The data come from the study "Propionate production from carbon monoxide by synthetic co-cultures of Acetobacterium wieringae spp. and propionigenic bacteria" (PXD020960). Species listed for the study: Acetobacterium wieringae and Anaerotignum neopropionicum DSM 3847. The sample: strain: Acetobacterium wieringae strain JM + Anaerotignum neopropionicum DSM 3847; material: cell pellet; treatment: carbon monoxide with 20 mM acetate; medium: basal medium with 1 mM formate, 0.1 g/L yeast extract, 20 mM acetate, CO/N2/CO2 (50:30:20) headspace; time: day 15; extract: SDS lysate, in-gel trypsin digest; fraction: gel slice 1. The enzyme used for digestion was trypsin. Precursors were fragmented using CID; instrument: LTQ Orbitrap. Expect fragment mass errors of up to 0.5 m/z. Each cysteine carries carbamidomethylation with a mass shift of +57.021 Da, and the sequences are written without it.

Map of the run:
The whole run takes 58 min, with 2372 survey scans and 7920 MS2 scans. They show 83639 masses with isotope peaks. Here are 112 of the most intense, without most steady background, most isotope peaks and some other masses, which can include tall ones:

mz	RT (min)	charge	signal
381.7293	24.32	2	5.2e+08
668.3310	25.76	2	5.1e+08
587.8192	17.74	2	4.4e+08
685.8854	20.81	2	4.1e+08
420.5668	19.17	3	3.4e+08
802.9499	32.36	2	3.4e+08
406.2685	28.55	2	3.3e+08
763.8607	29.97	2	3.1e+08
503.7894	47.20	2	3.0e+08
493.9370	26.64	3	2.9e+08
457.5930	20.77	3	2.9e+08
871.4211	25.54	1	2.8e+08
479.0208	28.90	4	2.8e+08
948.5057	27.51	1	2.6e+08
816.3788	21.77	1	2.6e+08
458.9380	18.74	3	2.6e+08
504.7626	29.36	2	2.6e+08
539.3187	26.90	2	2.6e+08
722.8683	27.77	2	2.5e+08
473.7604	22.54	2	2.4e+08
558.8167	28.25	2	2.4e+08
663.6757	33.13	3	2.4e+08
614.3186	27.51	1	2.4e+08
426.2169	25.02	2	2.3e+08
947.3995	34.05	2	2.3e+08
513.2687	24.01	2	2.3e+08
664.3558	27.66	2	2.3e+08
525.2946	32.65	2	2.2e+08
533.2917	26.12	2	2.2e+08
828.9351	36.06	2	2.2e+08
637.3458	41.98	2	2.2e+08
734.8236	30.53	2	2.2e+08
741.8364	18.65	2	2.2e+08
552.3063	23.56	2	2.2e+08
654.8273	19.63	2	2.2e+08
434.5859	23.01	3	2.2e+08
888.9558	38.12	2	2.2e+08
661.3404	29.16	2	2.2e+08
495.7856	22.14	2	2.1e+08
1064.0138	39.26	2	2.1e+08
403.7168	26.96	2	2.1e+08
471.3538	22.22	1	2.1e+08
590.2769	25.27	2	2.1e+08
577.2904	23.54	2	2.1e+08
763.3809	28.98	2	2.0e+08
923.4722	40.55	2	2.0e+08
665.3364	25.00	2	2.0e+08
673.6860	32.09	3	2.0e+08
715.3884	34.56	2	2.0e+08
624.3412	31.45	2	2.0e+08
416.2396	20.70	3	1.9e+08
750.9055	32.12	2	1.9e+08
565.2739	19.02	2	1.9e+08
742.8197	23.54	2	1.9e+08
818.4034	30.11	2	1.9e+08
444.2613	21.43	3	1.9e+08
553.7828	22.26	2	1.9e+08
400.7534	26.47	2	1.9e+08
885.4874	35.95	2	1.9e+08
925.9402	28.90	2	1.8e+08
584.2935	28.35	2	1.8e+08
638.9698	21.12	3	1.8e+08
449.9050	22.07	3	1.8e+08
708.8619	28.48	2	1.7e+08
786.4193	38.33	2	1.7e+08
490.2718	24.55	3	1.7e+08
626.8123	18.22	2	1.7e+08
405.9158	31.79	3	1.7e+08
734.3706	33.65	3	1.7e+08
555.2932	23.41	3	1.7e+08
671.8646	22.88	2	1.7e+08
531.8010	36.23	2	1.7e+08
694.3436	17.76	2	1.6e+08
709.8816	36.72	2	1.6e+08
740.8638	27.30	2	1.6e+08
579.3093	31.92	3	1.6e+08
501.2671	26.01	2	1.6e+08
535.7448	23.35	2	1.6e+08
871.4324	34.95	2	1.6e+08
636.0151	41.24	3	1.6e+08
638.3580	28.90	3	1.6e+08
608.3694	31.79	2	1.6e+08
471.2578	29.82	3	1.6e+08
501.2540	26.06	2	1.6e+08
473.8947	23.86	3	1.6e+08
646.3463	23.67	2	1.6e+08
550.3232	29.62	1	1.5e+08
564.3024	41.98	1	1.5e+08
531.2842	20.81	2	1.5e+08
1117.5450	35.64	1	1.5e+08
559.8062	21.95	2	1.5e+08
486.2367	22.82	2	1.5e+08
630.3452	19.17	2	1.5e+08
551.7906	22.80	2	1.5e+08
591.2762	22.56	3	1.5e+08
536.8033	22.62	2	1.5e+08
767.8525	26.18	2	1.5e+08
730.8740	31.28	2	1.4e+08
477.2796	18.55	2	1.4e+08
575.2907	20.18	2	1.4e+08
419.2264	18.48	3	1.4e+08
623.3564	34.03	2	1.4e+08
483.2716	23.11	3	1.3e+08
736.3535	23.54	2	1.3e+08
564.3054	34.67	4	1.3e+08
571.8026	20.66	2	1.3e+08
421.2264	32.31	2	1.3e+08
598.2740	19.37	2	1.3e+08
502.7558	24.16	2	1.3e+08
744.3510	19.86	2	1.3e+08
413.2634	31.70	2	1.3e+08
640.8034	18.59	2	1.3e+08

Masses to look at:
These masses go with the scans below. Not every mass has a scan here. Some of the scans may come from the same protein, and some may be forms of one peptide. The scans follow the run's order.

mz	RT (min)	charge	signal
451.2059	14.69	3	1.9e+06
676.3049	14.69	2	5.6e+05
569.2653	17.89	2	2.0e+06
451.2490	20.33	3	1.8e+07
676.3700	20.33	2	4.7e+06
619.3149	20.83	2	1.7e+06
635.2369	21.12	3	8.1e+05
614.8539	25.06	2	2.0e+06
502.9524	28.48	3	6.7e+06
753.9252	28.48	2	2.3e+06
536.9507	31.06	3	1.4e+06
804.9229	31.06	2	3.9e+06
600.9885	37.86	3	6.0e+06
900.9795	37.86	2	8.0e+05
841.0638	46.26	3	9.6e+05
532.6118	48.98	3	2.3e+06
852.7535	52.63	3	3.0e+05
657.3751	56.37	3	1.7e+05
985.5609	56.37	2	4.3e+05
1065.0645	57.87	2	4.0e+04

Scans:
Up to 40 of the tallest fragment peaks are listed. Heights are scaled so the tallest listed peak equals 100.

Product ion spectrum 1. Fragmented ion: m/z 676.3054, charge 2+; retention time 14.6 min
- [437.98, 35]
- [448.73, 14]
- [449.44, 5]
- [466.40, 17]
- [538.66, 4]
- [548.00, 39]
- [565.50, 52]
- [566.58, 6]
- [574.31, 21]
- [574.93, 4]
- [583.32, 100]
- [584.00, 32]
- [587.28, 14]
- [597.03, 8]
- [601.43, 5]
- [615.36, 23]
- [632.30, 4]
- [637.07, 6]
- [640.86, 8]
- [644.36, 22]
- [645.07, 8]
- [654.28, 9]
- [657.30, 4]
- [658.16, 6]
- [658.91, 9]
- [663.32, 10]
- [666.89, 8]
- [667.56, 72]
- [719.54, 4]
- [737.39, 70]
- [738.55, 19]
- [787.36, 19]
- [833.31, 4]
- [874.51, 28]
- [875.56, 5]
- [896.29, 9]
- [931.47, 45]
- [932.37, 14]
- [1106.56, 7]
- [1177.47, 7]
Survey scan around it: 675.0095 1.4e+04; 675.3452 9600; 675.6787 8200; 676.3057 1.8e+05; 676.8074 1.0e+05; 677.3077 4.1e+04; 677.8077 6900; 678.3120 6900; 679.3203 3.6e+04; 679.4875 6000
Interpretation: ADAYGHGDGYVAR (confidence 0.99)
Peak identities: 565.50 is y5, 737.39 is y7, 874.51 is y8, 437.98 is y8^2+, 931.47 is y9, 466.40 is y9^2+, 548.00 is y10^2+, 583.32 is y11^2+, 640.86 is y12^2+, 615.36 is b6, 787.36 is b8, 1106.56 is b11, 1177.47 is b12, 663.32 is y6-NH3, 719.54 is y7-H2O, 574.31 is y11-H2O^2+, 654.28 is b7-H2O, 587.28 is a6, 644.36 is a7, 667.56 is p-H2O^2+, 566.58 is y5 isotope, 738.55 is y7 isotope, 875.56 is y8 isotope, 932.37 is y9 isotope

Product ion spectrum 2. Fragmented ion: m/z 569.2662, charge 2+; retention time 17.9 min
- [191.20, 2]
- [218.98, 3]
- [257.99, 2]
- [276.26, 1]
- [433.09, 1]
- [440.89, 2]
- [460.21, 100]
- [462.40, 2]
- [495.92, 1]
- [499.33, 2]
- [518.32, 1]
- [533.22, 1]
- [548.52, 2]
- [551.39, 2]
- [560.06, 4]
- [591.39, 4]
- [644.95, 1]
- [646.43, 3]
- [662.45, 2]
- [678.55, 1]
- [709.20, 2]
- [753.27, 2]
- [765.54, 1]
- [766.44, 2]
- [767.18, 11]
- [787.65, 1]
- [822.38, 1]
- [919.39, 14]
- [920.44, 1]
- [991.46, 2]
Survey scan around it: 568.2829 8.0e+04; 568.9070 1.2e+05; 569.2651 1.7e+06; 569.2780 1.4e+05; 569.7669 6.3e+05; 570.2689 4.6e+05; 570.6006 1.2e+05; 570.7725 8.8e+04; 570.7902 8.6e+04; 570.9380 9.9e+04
Interpretation: FAPCAVSEEK (confidence 0.99)
Peak identities: 591.39 is y5, 919.39 is y8, 460.21 is y8^2+, 218.98 is b2, 646.43 is b6, 191.20 is a2, 920.44 is y8 isotope

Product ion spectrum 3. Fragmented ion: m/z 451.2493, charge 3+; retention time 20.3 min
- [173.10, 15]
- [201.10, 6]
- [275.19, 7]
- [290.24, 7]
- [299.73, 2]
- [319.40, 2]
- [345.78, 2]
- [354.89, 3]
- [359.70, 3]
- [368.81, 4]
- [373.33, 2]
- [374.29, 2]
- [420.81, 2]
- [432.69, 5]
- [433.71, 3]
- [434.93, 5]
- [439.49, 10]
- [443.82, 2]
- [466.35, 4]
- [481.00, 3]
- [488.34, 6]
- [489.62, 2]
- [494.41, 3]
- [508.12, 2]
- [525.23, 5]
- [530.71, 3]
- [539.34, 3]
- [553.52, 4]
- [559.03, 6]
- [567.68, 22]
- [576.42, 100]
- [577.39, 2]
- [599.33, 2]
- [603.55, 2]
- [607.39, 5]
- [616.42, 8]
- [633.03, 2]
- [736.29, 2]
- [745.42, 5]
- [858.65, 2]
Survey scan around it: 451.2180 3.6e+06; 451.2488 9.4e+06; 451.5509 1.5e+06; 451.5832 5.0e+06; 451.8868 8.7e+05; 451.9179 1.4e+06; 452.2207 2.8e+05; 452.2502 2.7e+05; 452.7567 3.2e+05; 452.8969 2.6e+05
Interpretation: SIGHVIEQNVGAK (confidence 0.99)
Peak identities: 275.19 is y3, 488.34 is y5, 616.42 is y6, 745.42 is y7, 373.33 is y7^2+, 858.65 is y8, 576.42 is y11^2+, 633.03 is y12^2+, 494.41 is b5, 607.39 is b6, 368.81 is b7^2+, 432.69 is b8^2+, 603.55 is b12^2+, 173.10 is a2, 466.35 is a5, 567.68 is b11^2+ or y11-H2O^2+

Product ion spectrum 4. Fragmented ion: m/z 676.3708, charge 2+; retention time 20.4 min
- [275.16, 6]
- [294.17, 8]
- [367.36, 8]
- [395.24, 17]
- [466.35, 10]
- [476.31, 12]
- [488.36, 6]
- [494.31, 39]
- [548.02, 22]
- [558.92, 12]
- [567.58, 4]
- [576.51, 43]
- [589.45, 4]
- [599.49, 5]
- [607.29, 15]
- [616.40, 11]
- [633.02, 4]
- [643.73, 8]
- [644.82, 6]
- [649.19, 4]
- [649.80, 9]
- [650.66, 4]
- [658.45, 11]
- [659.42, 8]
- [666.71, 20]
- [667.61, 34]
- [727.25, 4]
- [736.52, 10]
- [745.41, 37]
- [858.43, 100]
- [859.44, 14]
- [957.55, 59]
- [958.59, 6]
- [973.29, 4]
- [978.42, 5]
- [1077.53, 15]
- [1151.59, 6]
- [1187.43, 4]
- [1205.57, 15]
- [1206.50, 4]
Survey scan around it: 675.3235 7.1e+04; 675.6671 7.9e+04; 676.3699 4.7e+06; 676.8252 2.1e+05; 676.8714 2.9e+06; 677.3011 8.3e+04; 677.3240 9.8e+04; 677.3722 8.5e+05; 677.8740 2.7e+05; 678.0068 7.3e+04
The same neutral mass as scan 3, in a different charge state and at about the same time. Recurring here: that scan's b6, y3, y5, y6, y7, y8, y11^2+ and y12^2+.
Interpretation: SIGHVIEQNVGAK (confidence 0.99)
Peak identities: 275.16 is y3, 488.36 is y5, 616.40 is y6, 745.41 is y7, 858.43 is y8, 957.55 is y9, 548.02 is y10^2+, 1151.59 is y11, 576.51 is y11^2+, 633.02 is y12^2+, 395.24 is b4, 494.31 is b5, 607.29 is b6, 736.52 is b7, 978.42 is b9, 1077.53 is b10, 1205.57 is b12, 727.25 is y7-H2O, 476.31 is b5-H2O, 589.45 is b6-H2O, 558.92 is b11-H2O^2+, 367.36 is a4, 466.35 is a5, 667.61 is p-H2O^2+, 859.44 is y8 isotope, 958.59 is y9 isotope, 1206.50 is b12 isotope

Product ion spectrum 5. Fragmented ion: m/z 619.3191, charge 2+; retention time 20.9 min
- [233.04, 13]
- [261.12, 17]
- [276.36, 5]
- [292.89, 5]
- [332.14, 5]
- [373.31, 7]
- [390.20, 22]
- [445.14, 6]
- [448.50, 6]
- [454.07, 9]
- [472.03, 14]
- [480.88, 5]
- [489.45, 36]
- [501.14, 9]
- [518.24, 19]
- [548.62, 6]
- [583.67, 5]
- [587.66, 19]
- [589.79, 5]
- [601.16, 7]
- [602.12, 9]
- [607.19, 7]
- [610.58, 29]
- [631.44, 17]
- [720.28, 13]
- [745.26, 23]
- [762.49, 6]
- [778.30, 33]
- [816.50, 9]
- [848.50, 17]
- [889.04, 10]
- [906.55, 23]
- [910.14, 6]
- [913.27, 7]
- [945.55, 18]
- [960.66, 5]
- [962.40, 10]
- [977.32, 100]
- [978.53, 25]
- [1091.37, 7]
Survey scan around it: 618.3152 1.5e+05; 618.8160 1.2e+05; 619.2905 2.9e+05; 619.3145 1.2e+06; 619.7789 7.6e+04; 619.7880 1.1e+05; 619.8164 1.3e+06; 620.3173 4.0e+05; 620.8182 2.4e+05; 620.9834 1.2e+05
Interpretation: FIAQM[Oxidation]LQNEK (confidence 0.99)
Peak identities: 276.36 is y2, 390.20 is y3, 518.24 is y4, 631.44 is y5, 778.30 is y6, 906.55 is y7, 454.07 is y7^2+, 977.32 is y8, 489.45 is y8^2+, 261.12 is b2, 332.14 is b3, 607.19 is b5, 720.28 is b6, 848.50 is b7, 962.40 is b8, 1091.37 is b9, 373.31 is y3-NH3, 501.14 is y4-NH3, 945.55 is b8-NH3, 233.04 is a2, 610.58 is p-H2O^2+

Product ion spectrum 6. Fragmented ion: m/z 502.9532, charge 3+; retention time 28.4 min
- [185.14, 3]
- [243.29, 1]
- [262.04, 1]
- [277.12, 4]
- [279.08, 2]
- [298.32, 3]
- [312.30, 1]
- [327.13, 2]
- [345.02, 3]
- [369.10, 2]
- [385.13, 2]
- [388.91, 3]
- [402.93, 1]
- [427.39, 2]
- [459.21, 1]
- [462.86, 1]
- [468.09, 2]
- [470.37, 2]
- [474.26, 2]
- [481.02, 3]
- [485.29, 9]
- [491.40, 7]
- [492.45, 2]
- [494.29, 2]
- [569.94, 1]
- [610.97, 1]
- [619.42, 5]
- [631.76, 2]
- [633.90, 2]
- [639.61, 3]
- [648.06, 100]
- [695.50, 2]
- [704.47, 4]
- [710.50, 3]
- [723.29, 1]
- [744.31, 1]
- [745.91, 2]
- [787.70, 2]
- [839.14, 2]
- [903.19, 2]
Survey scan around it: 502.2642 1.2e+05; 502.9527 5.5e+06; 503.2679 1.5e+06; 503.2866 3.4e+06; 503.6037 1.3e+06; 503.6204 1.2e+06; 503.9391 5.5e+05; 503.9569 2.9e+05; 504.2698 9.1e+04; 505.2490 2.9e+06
Interpretation: VIGVVDHVLHQYK (confidence 0.99)
Peak identities: 619.42 is y10^2+, 648.06 is y11^2+, 704.47 is y12^2+

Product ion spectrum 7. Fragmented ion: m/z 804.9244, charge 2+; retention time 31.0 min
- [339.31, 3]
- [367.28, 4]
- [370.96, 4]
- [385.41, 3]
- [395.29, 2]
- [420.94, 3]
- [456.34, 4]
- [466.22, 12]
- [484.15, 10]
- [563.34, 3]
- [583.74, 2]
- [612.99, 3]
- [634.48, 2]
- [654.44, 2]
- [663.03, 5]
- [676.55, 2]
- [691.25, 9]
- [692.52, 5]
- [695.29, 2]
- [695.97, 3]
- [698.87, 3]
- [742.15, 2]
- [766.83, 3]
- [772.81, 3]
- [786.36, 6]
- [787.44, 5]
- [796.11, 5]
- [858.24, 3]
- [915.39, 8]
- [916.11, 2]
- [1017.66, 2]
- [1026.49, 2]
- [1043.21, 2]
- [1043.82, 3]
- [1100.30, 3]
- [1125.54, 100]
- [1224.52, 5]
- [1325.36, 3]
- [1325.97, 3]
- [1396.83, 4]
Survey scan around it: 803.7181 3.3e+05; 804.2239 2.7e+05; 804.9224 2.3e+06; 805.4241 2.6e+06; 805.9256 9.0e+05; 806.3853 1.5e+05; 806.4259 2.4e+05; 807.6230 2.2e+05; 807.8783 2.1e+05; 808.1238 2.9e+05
Interpretation: VIATVPIGYADGYNR (confidence 0.99)
Peak identities: 695.29 is y6, 858.24 is y7, 915.39 is y8, 1125.54 is y10, 1224.52 is y11, 612.99 is y11^2+, 1396.83 is y13, 698.87 is y13^2+, 385.41 is b4, 484.15 is b5, 367.28 is b4-H2O, 466.22 is b5-H2O, 676.55 is b7-H2O, 456.34 is a5, 796.11 is p-H2O^2+

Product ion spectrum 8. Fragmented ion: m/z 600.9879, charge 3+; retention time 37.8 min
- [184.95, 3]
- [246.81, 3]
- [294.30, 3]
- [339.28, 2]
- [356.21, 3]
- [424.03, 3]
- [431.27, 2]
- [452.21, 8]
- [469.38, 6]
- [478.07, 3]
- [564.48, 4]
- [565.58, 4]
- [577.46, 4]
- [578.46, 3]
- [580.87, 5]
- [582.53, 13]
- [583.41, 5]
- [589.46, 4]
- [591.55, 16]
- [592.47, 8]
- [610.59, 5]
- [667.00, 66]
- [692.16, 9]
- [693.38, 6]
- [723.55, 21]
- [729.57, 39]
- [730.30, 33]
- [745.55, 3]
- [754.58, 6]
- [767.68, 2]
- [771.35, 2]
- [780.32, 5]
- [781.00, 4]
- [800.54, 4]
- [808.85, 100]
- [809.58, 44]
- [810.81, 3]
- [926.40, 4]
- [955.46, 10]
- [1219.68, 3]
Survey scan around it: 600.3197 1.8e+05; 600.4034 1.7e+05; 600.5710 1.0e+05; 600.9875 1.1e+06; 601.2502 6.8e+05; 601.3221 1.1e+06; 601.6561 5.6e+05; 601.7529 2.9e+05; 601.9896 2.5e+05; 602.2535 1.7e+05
Interpretation: ALGNIIPAEELDRDFK (confidence 0.90)
Peak identities: 294.30 is y2, 1219.68 is y10, 667.00 is y11^2+, 723.55 is y12^2+, 808.85 is y14^2+, 356.21 is b4, 469.38 is b5, 582.53 is b6, 754.58 is b14^2+, 339.28 is b4-NH3, 564.48 is b6-H2O, 745.55 is b14-H2O^2+, 583.41 is b6 isotope

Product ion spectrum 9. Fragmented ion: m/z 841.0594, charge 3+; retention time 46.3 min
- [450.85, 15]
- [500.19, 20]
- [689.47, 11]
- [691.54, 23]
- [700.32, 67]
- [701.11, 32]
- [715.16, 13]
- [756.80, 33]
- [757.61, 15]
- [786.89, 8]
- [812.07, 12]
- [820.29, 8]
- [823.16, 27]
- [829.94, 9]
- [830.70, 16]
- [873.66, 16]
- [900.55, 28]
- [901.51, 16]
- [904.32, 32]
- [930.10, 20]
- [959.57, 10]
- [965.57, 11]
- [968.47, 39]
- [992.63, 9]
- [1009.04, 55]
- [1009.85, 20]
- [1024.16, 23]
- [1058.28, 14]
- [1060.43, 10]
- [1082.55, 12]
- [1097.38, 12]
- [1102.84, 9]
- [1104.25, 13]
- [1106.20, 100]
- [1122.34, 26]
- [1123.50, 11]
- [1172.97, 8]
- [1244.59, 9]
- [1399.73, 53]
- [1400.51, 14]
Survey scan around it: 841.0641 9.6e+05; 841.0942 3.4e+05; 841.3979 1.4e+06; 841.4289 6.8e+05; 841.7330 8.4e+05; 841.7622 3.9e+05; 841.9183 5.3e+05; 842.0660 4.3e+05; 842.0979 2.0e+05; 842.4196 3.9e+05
Interpretation: YM[Oxidation]FQEFFIPEGTDPHTLTGFK (confidence 0.90)
Peak identities: 900.55 is y8, 450.85 is y8^2+, 1399.73 is y13, 700.32 is y13^2+, 756.80 is y14^2+, 830.70 is y15^2+, 904.32 is y16^2+, 968.47 is y17^2+, 1106.20 is y19^2+, 786.89 is y20^3+, 715.16 is b5, 1122.34 is b8, 691.54 is y13-H2O^2+, 959.57 is y17-H2O^2+, 901.51 is y8 isotope, 1123.50 is b8 isotope

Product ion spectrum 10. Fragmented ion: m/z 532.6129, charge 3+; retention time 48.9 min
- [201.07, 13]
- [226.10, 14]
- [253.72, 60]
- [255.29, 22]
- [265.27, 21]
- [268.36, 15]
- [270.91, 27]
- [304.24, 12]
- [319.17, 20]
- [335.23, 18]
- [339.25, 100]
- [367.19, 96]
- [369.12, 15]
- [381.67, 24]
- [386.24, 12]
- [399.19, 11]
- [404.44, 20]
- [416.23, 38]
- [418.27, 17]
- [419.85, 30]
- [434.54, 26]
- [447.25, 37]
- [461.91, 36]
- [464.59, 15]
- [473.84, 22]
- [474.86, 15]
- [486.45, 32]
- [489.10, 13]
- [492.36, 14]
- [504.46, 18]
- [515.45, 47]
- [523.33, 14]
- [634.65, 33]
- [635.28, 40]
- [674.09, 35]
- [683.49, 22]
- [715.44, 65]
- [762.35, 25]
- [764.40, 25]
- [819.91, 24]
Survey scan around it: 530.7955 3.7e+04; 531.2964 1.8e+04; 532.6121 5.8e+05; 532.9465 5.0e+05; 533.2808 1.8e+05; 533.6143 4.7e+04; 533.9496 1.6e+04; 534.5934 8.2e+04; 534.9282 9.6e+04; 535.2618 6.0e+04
Interpretation: no confident match

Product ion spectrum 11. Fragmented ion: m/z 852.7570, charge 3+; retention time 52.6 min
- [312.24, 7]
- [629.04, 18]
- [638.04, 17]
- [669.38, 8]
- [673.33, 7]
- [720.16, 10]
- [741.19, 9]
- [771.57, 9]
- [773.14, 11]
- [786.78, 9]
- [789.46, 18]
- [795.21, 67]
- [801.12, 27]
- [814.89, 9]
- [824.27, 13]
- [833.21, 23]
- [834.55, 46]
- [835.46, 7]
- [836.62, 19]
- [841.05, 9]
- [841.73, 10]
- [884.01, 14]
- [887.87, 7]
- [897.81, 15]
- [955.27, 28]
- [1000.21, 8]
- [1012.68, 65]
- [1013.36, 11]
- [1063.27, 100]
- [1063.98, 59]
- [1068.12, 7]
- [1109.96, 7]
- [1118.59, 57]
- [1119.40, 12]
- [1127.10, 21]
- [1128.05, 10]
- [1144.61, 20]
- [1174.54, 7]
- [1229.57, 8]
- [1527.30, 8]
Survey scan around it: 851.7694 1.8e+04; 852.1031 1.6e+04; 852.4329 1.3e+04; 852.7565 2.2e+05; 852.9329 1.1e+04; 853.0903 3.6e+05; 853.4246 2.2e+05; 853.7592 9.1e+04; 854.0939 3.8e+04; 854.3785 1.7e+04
Interpretation: VGFQTDDENFEESLKELIEVSK (confidence 0.90)
Peak identities: 638.04 is y11^2+, 833.21 is y14^2+, 897.81 is y15^2+, 955.27 is y16^2+, 1012.68 is y17^2+, 1063.27 is y18^2+, 1127.10 is y19^2+, 801.12 is y20^3+, 1229.57 is y21^2+, 629.04 is y11-H2O^2+, 741.19 is b13-H2O^2+ or b13-NH3^2+

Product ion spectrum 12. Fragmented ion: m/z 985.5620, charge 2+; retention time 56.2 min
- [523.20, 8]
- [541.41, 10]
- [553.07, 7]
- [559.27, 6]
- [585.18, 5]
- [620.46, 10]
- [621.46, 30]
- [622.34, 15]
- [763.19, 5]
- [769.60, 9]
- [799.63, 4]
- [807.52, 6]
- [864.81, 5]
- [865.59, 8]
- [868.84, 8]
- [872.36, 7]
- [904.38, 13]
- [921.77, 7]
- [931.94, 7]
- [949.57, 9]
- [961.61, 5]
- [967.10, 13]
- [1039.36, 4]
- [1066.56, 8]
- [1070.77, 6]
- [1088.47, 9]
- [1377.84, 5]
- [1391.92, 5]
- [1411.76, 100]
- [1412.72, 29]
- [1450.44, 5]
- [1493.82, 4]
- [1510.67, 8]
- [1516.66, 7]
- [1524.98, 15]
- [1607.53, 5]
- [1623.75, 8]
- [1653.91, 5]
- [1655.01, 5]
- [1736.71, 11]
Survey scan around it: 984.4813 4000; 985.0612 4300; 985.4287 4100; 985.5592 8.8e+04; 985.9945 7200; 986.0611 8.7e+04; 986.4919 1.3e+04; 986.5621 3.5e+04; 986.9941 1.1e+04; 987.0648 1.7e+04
Interpretation: NTTELPIILAEDSILLSK (confidence 0.99)
Peak identities: 904.38 is y8, 1088.47 is y10, 1411.76 is y13, 1524.98 is y14, 1653.91 is y15, 559.27 is b5, 1066.56 is b10, 1510.67 is b14, 1623.75 is b15, 1412.72 is y13 isotope, 1655.01 is y15 isotope

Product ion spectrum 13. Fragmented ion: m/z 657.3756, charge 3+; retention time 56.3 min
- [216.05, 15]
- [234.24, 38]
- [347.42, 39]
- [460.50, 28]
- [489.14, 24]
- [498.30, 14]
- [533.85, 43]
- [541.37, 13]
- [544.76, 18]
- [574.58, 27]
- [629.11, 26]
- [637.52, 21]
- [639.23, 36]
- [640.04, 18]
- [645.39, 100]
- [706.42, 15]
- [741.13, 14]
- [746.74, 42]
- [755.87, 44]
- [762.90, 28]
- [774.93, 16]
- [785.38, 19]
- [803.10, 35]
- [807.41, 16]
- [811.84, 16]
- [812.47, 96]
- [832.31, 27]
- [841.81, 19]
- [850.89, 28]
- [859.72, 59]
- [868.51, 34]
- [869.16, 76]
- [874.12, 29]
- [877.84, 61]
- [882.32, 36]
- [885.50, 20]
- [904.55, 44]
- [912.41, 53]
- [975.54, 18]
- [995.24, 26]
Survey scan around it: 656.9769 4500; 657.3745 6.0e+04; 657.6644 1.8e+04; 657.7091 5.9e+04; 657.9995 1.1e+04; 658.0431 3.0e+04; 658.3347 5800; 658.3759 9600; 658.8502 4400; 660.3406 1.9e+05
Interpretation: NTTELPIILAEDSILLSK (confidence 0.99)
Peak identities: 234.24 is y2, 347.42 is y3, 460.50 is y4, 904.55 is y8, 975.54 is y9, 544.76 is y10^2+, 706.42 is y13^2+, 762.90 is y14^2+, 877.84 is y16^2+, 216.05 is b2, 882.32 is b8, 498.30 is b9^2+, 533.85 is b10^2+, 755.87 is b14^2+, 812.47 is b15^2+, 869.16 is b16^2+, 912.41 is b17^2+, 541.37 is b5-H2O

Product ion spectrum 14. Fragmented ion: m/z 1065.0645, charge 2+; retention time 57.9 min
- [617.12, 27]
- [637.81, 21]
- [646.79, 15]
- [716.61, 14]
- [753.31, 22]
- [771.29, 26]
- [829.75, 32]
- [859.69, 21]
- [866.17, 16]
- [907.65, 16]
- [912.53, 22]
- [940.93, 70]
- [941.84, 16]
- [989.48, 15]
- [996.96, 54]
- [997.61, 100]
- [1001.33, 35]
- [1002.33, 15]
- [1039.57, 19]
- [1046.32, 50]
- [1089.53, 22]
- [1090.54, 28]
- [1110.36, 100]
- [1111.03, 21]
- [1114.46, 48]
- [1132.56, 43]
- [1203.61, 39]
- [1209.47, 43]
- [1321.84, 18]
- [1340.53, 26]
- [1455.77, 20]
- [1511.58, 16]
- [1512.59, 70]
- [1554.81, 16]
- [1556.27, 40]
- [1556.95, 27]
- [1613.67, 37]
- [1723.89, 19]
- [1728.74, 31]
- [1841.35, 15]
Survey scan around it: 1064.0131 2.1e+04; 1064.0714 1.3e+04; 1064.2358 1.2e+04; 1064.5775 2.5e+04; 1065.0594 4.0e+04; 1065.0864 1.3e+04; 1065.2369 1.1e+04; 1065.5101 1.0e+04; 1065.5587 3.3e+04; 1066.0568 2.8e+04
Interpretation: M[Oxidation]TPNITDMVIPAIAAIEGGAK (confidence 0.90)
Peak identities: 716.61 is y8, 829.75 is y9, 997.61 is y11, 1110.36 is y12, 1209.47 is y13, 1340.53 is y14, 1455.77 is y15, 1556.95 is y16, 940.93 is y19^2+, 1132.56 is b10, 771.29 is b7-H2O, 1001.33 is b9-H2O

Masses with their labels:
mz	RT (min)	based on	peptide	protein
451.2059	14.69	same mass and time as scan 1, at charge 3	ADAYGHGDGYVAR	alr
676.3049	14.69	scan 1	ADAYGHGDGYVAR	alr
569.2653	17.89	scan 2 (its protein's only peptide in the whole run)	FAPCAVSEEK	Aminotransferase class I/II-fold pyridoxal phosphate-dependent enzyme (A0ABY6HB71) (rests on one peptide)
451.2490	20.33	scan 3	SIGHVIEQNVGAK	cstA
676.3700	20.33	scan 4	SIGHVIEQNVGAK	cstA
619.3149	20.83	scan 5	FIAQM[Oxidation]LQNEK	preA
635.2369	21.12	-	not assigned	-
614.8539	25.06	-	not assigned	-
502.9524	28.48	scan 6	VIGVVDHVLHQYK	alr
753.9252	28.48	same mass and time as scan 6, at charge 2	VIGVVDHVLHQYK	alr
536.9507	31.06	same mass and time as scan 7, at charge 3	VIATVPIGYADGYNR	alr
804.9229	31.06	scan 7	VIATVPIGYADGYNR	alr
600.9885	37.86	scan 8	ALGNIIPAEELDRDFK	preA
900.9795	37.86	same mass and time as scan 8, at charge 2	ALGNIIPAEELDRDFK	preA
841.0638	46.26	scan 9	YM[Oxidation]FQEFFIPEGTDPHTLTGFK	cstA
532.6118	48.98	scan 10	not assigned	-
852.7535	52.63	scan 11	VGFQTDDENFEESLKELIEVSK	alr
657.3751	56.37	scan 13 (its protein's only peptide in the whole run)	NTTELPIILAEDSILLSK	cheV (rests on one peptide)
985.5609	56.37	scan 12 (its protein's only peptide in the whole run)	NTTELPIILAEDSILLSK	cheV (rests on one peptide)
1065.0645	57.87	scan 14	M[Oxidation]TPNITDMVIPAIAAIEGGAK	preA

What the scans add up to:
- Scans 1, 6, 7 and 11: 4 peptides of Alanine racemase (alr, A0A136WFE8, Anaerotignum neopropionicum). These scans cover residues 39-51, 137-158, 284-298 and 385-397 of its 397 residues.
- Scans 3, 4 and 9: 2 peptides of Carbon starvation protein A (cstA, A0A136WE12, Anaerotignum neopropionicum). These scans cover residues 114-126 and 411-431 of its 560 residues.
- Scans 5, 8 and 14: 3 peptides of Dihydroorotate dehydrogenase B (NAD(+)), catalytic subunit (preA, A0A136WDB8, Anaerotignum neopropionicum). These scans cover residues 176-196, 242-251 and 320-335 of its 417 residues.